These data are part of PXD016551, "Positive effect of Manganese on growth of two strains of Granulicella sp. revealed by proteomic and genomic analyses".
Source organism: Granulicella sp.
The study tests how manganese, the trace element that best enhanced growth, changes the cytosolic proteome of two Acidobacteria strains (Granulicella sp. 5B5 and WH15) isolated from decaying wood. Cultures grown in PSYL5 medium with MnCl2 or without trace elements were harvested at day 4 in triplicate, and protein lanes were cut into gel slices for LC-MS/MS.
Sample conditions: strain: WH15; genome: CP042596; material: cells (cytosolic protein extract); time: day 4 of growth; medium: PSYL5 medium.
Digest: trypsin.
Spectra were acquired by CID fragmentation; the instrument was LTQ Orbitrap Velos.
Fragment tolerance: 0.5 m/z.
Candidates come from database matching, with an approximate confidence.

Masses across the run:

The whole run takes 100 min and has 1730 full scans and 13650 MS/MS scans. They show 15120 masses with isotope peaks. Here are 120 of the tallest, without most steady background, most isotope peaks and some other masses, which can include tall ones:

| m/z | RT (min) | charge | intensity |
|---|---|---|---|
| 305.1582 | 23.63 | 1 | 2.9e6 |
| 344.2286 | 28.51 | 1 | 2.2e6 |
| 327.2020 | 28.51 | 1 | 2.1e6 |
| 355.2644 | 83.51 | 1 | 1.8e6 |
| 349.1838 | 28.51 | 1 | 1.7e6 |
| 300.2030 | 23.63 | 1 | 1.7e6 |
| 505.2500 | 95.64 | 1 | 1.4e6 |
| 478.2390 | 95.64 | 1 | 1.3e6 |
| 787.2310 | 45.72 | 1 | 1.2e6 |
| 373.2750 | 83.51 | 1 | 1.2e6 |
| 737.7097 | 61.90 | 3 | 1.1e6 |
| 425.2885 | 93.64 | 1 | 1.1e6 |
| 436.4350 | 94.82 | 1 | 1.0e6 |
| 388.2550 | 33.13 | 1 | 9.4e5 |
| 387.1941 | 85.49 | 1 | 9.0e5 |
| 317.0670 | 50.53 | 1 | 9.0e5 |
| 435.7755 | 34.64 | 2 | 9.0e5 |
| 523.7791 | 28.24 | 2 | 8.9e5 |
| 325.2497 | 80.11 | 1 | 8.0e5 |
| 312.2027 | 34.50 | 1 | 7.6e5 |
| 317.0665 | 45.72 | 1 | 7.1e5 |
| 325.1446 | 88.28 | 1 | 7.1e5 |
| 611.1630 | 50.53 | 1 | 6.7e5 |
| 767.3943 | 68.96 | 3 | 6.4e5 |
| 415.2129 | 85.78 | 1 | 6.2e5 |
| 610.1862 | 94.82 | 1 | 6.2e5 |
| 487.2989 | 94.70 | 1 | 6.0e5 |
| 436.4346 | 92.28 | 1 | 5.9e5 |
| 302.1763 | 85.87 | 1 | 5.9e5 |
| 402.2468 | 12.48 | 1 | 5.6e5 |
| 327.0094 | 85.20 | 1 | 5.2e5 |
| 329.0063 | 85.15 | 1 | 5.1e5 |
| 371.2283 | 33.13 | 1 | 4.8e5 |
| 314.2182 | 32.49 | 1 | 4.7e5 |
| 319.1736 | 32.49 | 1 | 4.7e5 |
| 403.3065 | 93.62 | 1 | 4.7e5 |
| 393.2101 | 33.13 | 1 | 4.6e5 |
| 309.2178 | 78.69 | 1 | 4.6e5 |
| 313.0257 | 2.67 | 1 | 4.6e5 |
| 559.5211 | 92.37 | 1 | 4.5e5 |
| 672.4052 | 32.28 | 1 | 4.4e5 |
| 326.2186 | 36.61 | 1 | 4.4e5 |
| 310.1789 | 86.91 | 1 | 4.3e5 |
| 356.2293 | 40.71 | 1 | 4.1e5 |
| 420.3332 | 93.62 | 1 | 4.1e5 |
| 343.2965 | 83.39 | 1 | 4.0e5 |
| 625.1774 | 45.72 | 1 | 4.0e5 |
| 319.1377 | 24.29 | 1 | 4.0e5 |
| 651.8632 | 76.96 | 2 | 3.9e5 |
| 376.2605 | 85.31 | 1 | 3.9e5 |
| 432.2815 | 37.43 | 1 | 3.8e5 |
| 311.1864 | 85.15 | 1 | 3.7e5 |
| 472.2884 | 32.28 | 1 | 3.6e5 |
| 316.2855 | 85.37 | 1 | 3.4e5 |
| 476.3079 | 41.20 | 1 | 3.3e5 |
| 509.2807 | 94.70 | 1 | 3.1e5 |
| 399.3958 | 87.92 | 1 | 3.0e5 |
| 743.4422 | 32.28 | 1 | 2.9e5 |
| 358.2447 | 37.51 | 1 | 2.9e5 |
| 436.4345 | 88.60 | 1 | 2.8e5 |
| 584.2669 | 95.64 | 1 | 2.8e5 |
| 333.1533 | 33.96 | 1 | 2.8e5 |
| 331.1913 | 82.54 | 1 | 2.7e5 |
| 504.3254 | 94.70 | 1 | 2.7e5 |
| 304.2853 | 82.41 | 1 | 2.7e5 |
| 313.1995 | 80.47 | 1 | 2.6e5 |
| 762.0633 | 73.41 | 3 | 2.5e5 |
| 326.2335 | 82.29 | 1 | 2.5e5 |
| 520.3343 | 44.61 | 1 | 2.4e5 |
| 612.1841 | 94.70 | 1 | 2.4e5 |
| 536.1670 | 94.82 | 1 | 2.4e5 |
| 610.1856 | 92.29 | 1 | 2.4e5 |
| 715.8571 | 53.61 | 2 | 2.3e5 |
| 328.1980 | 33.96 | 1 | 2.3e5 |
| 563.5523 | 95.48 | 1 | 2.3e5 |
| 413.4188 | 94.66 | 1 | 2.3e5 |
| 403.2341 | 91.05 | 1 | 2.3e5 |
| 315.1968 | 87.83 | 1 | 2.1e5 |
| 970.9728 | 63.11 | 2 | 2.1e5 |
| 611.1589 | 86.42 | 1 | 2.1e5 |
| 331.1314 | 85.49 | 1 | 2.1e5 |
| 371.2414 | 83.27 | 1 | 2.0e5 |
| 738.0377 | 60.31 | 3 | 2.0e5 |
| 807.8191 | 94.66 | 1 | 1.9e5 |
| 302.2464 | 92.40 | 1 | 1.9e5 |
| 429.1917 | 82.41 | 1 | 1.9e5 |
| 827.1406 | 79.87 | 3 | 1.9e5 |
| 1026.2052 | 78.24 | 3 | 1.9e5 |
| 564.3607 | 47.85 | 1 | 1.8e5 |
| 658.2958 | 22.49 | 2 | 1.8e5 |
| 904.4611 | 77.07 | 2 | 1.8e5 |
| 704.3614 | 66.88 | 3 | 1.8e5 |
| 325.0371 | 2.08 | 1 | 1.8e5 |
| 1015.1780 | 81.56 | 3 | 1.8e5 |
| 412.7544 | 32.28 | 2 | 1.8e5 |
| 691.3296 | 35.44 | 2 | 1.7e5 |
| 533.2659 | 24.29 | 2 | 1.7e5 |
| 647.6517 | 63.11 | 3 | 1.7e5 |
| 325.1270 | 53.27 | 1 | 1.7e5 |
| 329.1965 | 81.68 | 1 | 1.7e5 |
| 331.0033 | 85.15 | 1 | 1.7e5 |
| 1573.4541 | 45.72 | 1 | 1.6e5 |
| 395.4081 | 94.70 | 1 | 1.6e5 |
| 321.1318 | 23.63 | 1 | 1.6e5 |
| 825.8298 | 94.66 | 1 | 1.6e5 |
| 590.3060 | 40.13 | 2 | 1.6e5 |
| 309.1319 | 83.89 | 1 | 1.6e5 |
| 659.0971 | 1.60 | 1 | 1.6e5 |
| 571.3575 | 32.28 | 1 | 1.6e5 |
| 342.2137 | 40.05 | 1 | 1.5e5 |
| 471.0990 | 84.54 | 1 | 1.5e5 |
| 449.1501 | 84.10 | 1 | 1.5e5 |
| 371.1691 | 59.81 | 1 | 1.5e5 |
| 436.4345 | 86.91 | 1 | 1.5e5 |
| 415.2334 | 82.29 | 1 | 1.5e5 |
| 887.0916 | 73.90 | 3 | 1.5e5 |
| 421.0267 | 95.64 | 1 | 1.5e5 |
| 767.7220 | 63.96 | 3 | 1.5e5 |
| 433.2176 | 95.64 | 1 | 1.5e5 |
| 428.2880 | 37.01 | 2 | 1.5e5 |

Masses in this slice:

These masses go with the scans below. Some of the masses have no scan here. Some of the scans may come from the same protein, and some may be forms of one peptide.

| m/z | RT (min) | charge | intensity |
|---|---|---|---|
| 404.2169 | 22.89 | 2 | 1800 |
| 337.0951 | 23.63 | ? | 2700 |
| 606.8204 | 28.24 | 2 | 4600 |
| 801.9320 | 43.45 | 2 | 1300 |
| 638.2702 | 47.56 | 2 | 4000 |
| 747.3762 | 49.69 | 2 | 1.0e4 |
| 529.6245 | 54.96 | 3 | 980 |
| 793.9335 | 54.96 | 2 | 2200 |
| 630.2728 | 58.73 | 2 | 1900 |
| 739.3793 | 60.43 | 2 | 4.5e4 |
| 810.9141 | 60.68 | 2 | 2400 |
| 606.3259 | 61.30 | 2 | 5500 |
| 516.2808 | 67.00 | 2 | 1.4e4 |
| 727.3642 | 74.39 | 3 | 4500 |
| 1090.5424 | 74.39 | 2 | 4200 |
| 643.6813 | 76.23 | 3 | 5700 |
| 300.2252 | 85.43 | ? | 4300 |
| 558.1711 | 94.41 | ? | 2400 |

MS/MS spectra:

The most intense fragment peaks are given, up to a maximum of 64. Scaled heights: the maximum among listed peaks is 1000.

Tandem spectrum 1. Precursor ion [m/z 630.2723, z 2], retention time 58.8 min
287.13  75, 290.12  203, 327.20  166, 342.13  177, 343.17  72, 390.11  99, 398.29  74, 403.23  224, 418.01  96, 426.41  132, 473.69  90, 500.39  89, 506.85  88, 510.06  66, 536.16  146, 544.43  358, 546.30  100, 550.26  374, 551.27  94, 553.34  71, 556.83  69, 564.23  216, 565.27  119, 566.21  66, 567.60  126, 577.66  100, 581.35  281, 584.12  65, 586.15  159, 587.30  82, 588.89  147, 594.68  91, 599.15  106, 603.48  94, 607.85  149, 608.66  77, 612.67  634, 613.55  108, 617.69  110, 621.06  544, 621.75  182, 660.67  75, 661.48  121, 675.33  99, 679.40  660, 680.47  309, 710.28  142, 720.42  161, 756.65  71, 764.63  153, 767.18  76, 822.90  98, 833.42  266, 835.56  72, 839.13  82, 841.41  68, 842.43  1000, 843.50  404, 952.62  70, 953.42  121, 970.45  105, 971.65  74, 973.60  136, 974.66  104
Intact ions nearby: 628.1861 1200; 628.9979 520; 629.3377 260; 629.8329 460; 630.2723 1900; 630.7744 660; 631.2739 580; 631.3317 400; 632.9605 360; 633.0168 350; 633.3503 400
Possible identities: {"GDNMYEFLDR": 0.99}
From: Large ribosomal subunit protein uL5 (rplE, A0A4Q0SYQ8, Granulicella sibirica)
What each peak is:
y2	290.12
y3	403.23
y4	550.26
y5	679.40
y6	842.43
y7	973.60
y8++	544.43
b3	287.13
b5	581.35
b6	710.28
b8	970.45
b5-NH3	564.23
b8-NH3	953.42
a4	390.11
prec-H2O++	621.06
y4 isotope	551.27
y5 isotope	680.47
y6 isotope	843.50
b8 isotope	971.65
y7 isotope	974.66

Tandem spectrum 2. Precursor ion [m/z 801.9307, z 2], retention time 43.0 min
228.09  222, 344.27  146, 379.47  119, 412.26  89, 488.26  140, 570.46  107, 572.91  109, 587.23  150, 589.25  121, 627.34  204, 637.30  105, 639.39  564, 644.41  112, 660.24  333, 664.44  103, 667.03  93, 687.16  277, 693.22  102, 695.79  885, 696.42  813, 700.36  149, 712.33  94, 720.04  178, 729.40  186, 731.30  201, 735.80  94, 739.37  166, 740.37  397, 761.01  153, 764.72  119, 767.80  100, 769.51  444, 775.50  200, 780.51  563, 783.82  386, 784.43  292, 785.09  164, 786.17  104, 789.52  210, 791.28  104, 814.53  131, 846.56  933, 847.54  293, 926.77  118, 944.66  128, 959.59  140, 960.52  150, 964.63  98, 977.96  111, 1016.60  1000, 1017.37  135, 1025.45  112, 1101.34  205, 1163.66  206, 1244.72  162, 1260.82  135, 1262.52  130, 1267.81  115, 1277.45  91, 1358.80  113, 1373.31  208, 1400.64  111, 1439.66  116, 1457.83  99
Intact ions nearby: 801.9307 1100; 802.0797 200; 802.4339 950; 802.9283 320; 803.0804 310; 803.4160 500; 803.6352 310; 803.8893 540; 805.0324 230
Possible identities: {"IVINM(ox)GLGEATQNVK": 0.99}
From: Large ribosomal subunit protein uL5 (rplE, A0A4Q0SYQ8, Granulicella sibirica)
What each peak is:
y4	488.26
y7	789.52
y8	846.56
y9	959.59
y10	1016.60
y11	1163.66
y12++	639.39
y13++	695.79
b6	644.41
b8	814.53
b5-NH3	570.46
b6-NH3	627.34
y8 isotope	847.54

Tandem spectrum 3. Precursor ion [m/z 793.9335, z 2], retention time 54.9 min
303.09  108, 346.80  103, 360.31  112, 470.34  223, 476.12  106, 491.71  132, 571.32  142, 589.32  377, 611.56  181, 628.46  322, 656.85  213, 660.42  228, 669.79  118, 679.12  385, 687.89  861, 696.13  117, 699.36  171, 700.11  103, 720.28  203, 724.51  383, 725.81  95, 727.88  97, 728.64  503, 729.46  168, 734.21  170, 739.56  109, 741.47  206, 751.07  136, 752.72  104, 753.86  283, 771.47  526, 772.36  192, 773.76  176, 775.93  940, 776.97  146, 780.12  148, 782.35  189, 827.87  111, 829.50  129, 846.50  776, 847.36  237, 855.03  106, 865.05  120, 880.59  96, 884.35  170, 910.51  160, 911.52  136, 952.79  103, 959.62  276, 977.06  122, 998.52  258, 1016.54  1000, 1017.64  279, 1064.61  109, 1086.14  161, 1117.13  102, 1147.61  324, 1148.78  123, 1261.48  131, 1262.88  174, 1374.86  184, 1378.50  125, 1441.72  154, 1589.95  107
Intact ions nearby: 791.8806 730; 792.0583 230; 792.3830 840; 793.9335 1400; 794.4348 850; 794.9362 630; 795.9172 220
Relative to scan 2, this peptide measures about 15.99 Da lighter. Recurring here: that scan's y8, y9 and y10. Moved by the same mass, divided by the ion's charge: that scan's b6 to 628.46, y11 to 1147.61, y13++ to 687.89.
Possible identities: {"IVINMGLGEATQNVK": 0.99}
From: Large ribosomal subunit protein uL5 (rplE, A0A4Q0SYQ8, Granulicella sibirica)
What each peak is:
y3	360.31
y5	589.32
y6	660.42
y8	846.50
y9	959.62
y10	1016.54
y11	1147.61
y13	1374.86
y13++	687.89
b5	571.32
b6	628.46
b7	741.47
y4-H2O	470.34
y13-H2O++	679.12
y14-H2O++	728.64
b9-NH3	910.51
b10 or y10-H2O	998.52
y8 isotope	847.36
y10 isotope	1017.64
y11 isotope	1148.78

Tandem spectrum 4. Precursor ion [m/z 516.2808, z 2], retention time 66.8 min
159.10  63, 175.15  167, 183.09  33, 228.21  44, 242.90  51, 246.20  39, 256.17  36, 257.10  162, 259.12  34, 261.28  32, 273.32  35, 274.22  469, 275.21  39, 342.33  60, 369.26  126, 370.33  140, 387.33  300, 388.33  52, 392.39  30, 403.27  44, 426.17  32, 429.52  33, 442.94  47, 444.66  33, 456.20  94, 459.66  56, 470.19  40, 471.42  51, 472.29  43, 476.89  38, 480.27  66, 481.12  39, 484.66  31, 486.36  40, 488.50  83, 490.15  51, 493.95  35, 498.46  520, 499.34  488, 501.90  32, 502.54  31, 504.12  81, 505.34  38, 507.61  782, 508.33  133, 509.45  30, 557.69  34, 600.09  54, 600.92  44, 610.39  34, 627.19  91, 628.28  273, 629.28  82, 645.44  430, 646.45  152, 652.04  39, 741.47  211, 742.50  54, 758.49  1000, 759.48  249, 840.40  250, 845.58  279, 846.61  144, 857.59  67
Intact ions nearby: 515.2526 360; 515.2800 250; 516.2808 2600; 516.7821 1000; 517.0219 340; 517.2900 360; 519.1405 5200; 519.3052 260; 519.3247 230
Possible identities: {"WSLEEIVR": 0.99}
From: Small ribosomal subunit protein uS17 (rpsQ, A0A7W8E292, Granulicella aggregans)
What each peak is:
y1	175.15
y5	645.44
y6	758.49
y7	845.58
b7	857.59
y3-NH3	370.33
y6-NH3	741.47
b2-H2O	256.17
b3-H2O	369.26
a2	246.20
b2 or y2	274.22
y3 or b3	387.33
prec-H2O++	507.61
y5 isotope	646.45
y6-NH3 isotope	742.50
y6 isotope	759.48
y7 isotope	846.61

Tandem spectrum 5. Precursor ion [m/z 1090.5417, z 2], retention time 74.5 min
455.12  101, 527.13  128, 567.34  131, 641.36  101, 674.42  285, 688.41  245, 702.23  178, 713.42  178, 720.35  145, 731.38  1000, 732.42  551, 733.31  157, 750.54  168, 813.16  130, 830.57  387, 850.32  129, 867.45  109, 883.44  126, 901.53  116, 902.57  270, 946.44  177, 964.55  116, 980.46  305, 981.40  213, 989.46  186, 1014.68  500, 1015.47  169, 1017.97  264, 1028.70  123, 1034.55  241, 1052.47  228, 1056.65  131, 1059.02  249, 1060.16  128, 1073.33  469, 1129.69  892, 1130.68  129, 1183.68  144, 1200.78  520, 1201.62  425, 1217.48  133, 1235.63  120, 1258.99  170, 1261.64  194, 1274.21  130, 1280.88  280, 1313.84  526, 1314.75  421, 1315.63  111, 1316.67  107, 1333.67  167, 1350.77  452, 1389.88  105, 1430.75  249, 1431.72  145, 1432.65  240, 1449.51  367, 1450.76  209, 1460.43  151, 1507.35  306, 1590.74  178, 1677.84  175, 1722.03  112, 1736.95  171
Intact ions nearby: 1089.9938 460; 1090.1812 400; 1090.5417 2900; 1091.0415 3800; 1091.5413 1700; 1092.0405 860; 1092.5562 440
Possible identities: {"SGETEDTFIADLAVGTGAGQIK": 0.90}
From: Enolase (eno, A0A7W7ZDN5, Granulicella aggregans)
What each peak is:
y7	674.42
y8	731.38
y9	830.57
y10	901.53
y11	1014.68
y12	1129.69
y13	1200.78
y14	1313.84
b7	720.35
b8	867.45
b9	980.46
b13	1350.77
y8-H2O	713.42
y13-NH3	1183.68
b7-H2O	702.23
b12-H2O	1261.64
y8 isotope	732.42
b9 isotope	981.40
y12 isotope	1130.68
y13 isotope	1201.62
y14 isotope	1314.75

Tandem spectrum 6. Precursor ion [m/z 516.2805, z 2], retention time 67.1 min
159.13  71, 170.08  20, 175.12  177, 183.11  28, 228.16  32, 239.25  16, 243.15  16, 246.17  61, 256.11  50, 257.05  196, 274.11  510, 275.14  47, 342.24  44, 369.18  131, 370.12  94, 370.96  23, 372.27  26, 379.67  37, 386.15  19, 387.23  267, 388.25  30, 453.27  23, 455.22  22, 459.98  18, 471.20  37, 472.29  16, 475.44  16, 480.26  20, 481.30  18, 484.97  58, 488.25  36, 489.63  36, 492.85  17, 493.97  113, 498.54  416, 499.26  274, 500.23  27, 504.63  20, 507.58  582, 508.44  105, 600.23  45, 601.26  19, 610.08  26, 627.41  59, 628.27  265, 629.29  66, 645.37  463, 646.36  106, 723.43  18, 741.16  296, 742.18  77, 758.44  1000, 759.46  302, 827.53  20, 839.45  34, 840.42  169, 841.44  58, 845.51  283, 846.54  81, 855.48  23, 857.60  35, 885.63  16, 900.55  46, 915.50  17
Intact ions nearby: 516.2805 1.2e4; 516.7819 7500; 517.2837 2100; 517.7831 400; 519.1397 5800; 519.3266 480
The same precursor as scan 4 and at about the same time. Recurring here: scan 4's y1, y5, y6 and y7.
Possible identities: {"WSLEEIVR": 0.99}
From: Small ribosomal subunit protein uS17 (rpsQ, A0A7W8E292, Granulicella aggregans)
What each peak is:
y1	175.12
y5	645.37
y6	758.44
y7	845.51
y4-NH3	499.26
y7-H2O	827.53
b3-H2O	369.18
b7-H2O	839.45
b7-NH3	840.42
a2	246.17
a4	488.25
b2 or y2	274.11
b3 or y3	387.23
y5-NH3 or b5-NH3	628.27
prec-H2O++	507.58
y4-NH3 isotope	500.23
y5 isotope	646.36
y6 isotope	759.46
b7-NH3 isotope	841.44
y7 isotope	846.54

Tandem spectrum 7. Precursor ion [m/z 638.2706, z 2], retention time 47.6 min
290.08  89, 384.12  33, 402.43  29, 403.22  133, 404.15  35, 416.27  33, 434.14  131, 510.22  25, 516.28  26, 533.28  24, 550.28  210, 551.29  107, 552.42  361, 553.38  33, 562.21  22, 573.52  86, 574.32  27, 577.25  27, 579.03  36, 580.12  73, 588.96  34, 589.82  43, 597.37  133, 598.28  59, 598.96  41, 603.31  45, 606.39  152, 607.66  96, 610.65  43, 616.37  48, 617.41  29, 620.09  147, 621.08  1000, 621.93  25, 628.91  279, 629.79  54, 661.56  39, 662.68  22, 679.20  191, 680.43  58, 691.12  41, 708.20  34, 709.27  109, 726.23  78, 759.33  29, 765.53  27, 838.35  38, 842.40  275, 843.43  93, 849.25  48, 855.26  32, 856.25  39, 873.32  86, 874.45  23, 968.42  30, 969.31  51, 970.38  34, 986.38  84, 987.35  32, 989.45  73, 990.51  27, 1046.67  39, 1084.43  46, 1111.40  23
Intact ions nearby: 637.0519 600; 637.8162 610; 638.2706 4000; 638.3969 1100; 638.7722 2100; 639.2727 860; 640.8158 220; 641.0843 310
Compared with scan 1, this peptide measures about 16.00 Da heavier. Recurring here: that scan's y2, y3, y4, y5 and y6. Moved by the same mass, divided by the ion's charge: that scan's b6 to 726.23, b8 to 986.38, y7 to 989.45, y8++ to 552.42.
Possible identities: {"GDNM(ox)YEFLDR": 0.99}
From: Large ribosomal subunit protein uL5 (rplE, A0A4Q0SYQ8, Granulicella sibirica)
What each peak is:
y2	290.08
y3	403.22
y4	550.28
y5	679.20
y6	842.40
y7	989.45
y8++	552.42
b4	434.14
b6	726.23
b7	873.32
b8	986.38
y4-NH3	533.28
b5-NH3	580.12
b6-H2O	708.20
b6-NH3	709.27
b7-H2O	855.26
b7-NH3	856.25
b8-H2O	968.42
b8-NH3	969.31
b9-NH3	1084.43
y3 isotope	404.15
y6 isotope	843.43
b7 isotope	874.45
b8-NH3 isotope	970.38
b8 isotope	987.35
y7 isotope	990.51

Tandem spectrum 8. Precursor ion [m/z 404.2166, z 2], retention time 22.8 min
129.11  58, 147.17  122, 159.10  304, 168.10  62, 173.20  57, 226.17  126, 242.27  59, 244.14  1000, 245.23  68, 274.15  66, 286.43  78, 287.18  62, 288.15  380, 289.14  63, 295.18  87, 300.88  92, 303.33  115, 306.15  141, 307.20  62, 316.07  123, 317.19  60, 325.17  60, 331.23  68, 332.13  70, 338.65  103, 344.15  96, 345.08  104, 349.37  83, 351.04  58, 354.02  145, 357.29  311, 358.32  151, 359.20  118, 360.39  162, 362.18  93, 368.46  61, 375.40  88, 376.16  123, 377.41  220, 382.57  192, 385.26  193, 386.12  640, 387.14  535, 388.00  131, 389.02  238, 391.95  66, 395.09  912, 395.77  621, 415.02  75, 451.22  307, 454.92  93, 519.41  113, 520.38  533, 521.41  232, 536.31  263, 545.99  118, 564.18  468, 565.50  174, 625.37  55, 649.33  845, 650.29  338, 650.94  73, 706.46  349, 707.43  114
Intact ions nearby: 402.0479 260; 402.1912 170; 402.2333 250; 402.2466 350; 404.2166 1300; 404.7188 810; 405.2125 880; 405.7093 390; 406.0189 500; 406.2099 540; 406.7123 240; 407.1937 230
Possible identities: {"TGEYIPK": 0.99}
From: Isocitrate dehydrogenase (NAD+) (HDF16_000881, A0A7W7ZAI8, Granulicella aggregans)
What each peak is:
y1	147.17
y2	244.14
y3	357.29
y4	520.38
y5	649.33
y5++	325.17
y6	706.46
y6++	354.02
b2	159.10
b3	288.15
b4	451.22
b5	564.18
y1-H2O	129.11
y2-H2O	226.17
a5	536.31
prec-H2O++	395.09
y4 isotope	521.41
y5 isotope	650.29
y6 isotope	707.43

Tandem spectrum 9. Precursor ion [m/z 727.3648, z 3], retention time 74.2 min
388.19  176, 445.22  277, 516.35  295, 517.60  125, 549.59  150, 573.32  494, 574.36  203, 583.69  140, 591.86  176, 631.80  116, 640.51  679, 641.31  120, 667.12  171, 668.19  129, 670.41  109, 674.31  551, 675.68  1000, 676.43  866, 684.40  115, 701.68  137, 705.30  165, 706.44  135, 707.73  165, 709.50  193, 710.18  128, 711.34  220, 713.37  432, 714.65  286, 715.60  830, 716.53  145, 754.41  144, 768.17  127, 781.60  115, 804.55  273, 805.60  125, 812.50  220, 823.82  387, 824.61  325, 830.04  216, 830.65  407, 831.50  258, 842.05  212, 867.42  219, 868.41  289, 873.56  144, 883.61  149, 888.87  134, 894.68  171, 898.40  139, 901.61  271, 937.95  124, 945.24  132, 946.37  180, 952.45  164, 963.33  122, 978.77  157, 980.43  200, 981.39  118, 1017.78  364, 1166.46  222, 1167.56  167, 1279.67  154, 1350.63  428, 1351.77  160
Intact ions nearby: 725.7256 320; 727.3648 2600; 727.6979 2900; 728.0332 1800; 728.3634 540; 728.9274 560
Same neutral mass as scan 5, at another charge and at about the same time. Recurring here: scan 5's b8, b9, b13, y7, y9 and y10.
Possible identities: {"SGETEDTFIADLAVGTGAGQIK": 0.99}
From: Enolase (eno, A0A7W7ZDN5, Granulicella aggregans)
What each peak is:
y3	388.19
y4	445.22
y5	516.35
y6	573.32
y7	674.31
y9	830.65
y10	901.61
y16++	781.60
b8	867.42
b9	980.43
b11	1166.46
b11++	583.69
b12	1279.67
b12++	640.51
b13	1350.63
b13++	675.68
b16++	804.55
b18++	868.41
b21++	1017.78
y9-H2O	812.50
b17-H2O++	823.82
y6 isotope	574.36
y9 isotope	831.50
b9 isotope	981.39
b11 isotope	1167.56
b13 isotope	1351.77

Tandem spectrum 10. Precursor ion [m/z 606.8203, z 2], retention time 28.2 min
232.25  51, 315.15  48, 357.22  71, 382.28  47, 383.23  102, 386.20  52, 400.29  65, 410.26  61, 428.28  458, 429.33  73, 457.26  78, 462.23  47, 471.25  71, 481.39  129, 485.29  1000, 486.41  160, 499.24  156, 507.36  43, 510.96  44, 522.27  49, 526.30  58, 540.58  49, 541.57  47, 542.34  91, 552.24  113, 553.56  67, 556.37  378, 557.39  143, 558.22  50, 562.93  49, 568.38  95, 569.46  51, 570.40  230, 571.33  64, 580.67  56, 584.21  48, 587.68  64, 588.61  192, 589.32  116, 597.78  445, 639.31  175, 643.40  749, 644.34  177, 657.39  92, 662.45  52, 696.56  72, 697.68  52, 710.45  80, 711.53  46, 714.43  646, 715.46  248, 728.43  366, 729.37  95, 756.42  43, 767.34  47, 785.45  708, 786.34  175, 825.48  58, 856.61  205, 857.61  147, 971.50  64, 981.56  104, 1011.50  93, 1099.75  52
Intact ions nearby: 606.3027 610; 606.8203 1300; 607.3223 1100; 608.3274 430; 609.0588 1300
Possible identities: {"LGADAAASAGPVGR": 0.99}
From: Ysc84 actin-binding domain-containing protein (GRAN_0296, A0A4Q0T5T7, Granulicella sibirica)
What each peak is:
y2	232.25
y5	485.29
y6	556.37
y7	643.40
y8	714.43
y9	785.45
y10	856.61
y11	971.50
b4	357.22
b6	499.24
b7	570.40
b8	657.39
b9	728.43
b12	981.56
b6-H2O	481.39
b7-H2O	552.24
b8-H2O	639.31
b9-H2O	710.45
a5	400.29
a6	471.25
a7	542.34
y4 or b5	428.28
prec-H2O++	597.78
y6 isotope	557.39
b7 isotope	571.33
y7 isotope	644.34
b9-H2O isotope	711.53
y8 isotope	715.46
b9 isotope	729.37
y9 isotope	786.34

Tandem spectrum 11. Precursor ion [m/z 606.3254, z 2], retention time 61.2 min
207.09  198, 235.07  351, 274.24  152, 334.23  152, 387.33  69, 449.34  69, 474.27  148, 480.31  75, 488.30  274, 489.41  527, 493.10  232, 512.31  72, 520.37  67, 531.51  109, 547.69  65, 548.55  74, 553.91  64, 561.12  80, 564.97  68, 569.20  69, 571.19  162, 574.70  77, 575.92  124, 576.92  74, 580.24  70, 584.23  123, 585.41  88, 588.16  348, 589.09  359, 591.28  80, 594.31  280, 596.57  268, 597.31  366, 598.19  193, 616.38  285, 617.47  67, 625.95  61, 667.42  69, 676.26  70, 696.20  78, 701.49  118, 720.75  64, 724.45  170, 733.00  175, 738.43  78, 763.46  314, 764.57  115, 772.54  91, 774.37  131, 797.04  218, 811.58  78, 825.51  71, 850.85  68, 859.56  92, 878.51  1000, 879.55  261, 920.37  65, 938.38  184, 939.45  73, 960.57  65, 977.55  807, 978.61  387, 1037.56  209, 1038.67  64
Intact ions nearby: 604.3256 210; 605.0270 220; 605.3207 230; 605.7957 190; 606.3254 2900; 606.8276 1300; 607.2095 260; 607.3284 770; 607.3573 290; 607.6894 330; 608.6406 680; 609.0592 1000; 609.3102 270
Possible identities: {"AYVDFQTLVR": 0.99}
From: S-adenosylmethionine synthase (metK, A0A4Q0SY18, Granulicella sibirica)
What each peak is:
y2	274.24
y3	387.33
y4	488.30
y5	616.38
y6	763.46
y7	878.51
y8	977.55
y8++	489.41
b2	235.07
b3	334.23
b4	449.34
b6	724.45
b7	825.51
b8	938.38
b9	1037.56
y8-NH3	960.57
b8-H2O	920.37
a2	207.09
prec-H2O++	597.31
y5 isotope	617.47
y6 isotope	764.57
y7 isotope	879.55
b8 isotope	939.45
y8 isotope	978.61
b9 isotope	1038.67

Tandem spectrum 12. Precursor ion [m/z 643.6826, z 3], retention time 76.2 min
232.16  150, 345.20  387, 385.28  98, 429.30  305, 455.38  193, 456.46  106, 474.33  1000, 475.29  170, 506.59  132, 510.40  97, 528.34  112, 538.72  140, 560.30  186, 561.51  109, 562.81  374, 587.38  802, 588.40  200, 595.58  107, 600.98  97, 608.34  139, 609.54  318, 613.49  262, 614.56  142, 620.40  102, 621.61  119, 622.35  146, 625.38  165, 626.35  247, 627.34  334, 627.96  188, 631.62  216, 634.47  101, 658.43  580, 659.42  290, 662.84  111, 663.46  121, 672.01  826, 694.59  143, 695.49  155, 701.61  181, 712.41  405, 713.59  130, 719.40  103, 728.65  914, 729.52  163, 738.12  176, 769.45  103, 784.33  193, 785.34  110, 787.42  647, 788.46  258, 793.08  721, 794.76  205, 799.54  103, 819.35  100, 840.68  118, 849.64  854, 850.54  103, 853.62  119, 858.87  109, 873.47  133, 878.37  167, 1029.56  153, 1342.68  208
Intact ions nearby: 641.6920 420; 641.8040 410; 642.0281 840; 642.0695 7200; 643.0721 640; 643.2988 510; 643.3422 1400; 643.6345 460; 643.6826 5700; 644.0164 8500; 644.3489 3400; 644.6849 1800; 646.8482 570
Possible identities: {"VNQIGTVSETLEAIELGR": 0.99}
From: Enolase (eno, A0A7W7ZDN5, Granulicella aggregans)
What each peak is:
y2	232.16
y3	345.20
y4	474.33
y5	587.38
y6	658.43
y7	787.42
y11++	609.54
y14++	738.12
y15++	794.76
b4	455.38
b6	613.49
b7	712.41
b8	799.54
b10	1029.56
b13	1342.68
b13++	672.01
b14++	728.65
b15++	793.08
b16++	849.64
y7-H2O	769.45
b11-H2O++	562.81
b12-H2O++	627.34
b13-H2O++	662.84
b14-H2O++	719.40
b16-H2O++	840.68
y4 isotope	475.29
y5 isotope	588.40
y6 isotope	659.42
b7 isotope	713.59
y7 isotope	788.46

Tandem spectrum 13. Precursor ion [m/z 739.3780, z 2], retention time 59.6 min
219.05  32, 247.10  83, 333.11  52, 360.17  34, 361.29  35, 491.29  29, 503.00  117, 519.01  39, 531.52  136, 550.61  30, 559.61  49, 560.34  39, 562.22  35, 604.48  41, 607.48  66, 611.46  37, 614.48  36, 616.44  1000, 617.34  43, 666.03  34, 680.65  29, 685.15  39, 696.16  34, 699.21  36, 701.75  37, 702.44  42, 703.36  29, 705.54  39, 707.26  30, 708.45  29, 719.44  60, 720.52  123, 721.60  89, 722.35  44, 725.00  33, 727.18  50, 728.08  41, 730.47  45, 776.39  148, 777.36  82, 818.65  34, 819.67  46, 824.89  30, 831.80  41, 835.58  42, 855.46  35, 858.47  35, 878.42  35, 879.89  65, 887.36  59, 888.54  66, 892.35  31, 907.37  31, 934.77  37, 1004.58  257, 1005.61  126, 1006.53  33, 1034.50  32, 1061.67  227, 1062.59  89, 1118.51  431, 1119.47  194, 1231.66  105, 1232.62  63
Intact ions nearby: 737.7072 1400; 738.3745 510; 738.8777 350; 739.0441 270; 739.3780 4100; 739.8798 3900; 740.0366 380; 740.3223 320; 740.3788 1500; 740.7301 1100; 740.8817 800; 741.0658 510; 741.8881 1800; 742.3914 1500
Possible identities: {"FVIGGPMGDTGLTGR": 0.99}
From: S-adenosylmethionine synthase (metK, A0A4Q0SY18, Granulicella sibirica)
What each peak is:
y3	333.11
y6	604.48
y7	719.44
y8	776.39
y9	907.37
y10	1004.58
y11	1061.67
y11++	531.52
y12	1118.51
y13	1231.66
y13++	616.44
b2	247.10
a2	219.05
y10++ or y5	503.00
y8 isotope	777.36
y10 isotope	1005.61
y11 isotope	1062.59
y12 isotope	1119.47
y13 isotope	1232.62

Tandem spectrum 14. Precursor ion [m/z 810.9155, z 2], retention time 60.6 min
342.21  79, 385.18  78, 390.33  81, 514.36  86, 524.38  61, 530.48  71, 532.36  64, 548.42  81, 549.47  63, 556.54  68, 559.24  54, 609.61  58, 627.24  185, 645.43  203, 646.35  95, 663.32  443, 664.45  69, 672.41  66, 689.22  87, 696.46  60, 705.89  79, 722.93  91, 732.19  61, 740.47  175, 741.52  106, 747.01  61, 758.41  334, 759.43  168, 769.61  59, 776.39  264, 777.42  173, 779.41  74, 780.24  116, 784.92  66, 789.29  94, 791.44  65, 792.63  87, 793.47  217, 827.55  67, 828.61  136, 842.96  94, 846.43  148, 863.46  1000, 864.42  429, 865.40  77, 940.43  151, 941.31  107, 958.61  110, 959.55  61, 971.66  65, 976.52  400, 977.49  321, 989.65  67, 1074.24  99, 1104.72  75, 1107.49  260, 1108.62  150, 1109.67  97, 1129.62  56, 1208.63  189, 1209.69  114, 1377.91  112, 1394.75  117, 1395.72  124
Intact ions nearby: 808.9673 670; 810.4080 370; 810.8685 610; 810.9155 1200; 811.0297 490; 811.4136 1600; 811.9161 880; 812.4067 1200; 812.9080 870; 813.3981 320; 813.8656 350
Possible identities: {"LIDATMISIDGTENK": 0.99}
From: a variant or close relative of Enolase (eno, A0A7W7ZDN5, Granulicella aggregans)
What each peak is:
y3	390.33
y5	548.42
y6	663.32
y7	776.39
y8	863.46
y9	976.52
y10	1107.49
y11	1208.63
y13	1394.75
b3	342.21
b5	514.36
b6	645.43
b7	758.41
b9	958.61
y8-NH3	846.43
b6-H2O	627.24
b7-H2O	740.47
b8-H2O	827.55
a4	385.18
y6 isotope	664.45
b7-H2O isotope	741.52
y8 isotope	864.42
y10 isotope	1108.62
y11 isotope	1209.69
y13 isotope	1395.72

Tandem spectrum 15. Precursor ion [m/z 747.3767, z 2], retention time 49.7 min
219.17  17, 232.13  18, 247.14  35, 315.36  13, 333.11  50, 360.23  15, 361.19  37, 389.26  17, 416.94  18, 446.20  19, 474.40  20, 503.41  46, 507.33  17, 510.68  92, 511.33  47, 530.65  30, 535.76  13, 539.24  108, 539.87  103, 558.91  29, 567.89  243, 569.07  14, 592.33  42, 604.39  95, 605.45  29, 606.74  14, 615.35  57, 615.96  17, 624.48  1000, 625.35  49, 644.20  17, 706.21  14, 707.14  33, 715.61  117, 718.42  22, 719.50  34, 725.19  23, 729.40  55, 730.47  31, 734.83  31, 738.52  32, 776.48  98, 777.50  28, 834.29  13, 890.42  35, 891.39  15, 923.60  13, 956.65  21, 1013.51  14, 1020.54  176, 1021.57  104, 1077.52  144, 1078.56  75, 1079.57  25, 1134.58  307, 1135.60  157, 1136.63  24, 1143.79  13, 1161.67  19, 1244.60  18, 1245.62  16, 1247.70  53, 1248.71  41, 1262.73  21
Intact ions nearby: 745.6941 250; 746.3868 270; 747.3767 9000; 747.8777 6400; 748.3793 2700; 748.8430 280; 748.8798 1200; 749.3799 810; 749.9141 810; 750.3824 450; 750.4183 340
Against scan 13, this peptide measures about 16.00 Da heavier. The peaks in common include scan 13's b2, y3, y6, y7 and y8. Shifted by that mass, divided by the ion's charge: scan 13's y10 to 1020.54, y11 to 1077.52, y11++ to 539.24, y12 to 1134.58, y13 to 1247.70.
Possible identities: {"FVIGGPM(ox)GDTGLTGR": 0.99}
From: S-adenosylmethionine synthase (metK, A0A4Q0SY18, Granulicella sibirica)
What each peak is:
y3	333.11
y5	503.41
y6	604.39
y7	719.50
y8	776.48
y10	1020.54
y10++	510.68
y11	1077.52
y11++	539.24
y12	1134.58
y12++	567.89
y13	1247.70
y13++	624.48
b2	247.14
b5	474.40
b7	718.42
b9	890.42
b13	1262.73
y13-H2O++	615.35
b13-H2O	1244.60
prec-H2O++	738.52
y6 isotope	605.45
y8 isotope	777.50
b9 isotope	891.39
y10 isotope	1021.57
y11 isotope	1078.56
y12 isotope	1135.60
b13-H2O isotope	1245.62
y13 isotope	1248.71

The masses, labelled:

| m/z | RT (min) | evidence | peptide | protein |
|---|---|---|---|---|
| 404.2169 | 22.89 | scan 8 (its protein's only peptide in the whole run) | TGEYIPK | Isocitrate dehydrogenase (NAD+) (A0A7W7ZAI8) (rests on one peptide) |
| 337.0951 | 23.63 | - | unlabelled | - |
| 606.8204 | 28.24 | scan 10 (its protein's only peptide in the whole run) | LGADAAASAGPVGR | Ysc84 actin-binding domain-containing protein (A0A4Q0T5T7) (rests on one peptide) |
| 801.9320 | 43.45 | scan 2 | IVINM(ox)GLGEATQNVK | rplE |
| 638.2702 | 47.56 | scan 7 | GDNM(ox)YEFLDR | rplE |
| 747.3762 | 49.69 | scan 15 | FVIGGPM(ox)GDTGLTGR | metK |
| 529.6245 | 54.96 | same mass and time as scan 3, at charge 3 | IVINMGLGEATQNVK | rplE |
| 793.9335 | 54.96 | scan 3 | IVINMGLGEATQNVK | rplE |
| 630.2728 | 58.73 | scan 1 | GDNMYEFLDR | rplE |
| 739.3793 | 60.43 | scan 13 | FVIGGPMGDTGLTGR | metK |
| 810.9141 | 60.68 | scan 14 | LIDATMISIDGTENK | a variant or close relative of eno |
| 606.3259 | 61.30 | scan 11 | AYVDFQTLVR | metK |
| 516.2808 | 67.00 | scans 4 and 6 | WSLEEIVR | rpsQ |
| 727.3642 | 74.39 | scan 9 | SGETEDTFIADLAVGTGAGQIK | eno |
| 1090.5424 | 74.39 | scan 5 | SGETEDTFIADLAVGTGAGQIK | eno |
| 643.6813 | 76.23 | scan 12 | VNQIGTVSETLEAIELGR | eno |
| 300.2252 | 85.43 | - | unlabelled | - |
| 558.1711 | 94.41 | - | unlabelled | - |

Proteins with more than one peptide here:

- Scans 1, 2, 3 and 7: 2 peptides of Large ribosomal subunit protein uL5 (rplE, A0A4Q0SYQ8, Granulicella sibirica). These scans cover residues 35-49 and 94-103 of its 182 residues.
- Scans 5, 9, 12 and 14: 3 peptides of Enolase (eno, A0A7W7ZDN5, Granulicella aggregans) or of its close relatives.
- Scans 11, 13 and 15: 2 peptides of S-adenosylmethionine synthase (metK, A0A4Q0SY18, Granulicella sibirica). These scans cover residues 64-73 and 230-244 of its 391 residues.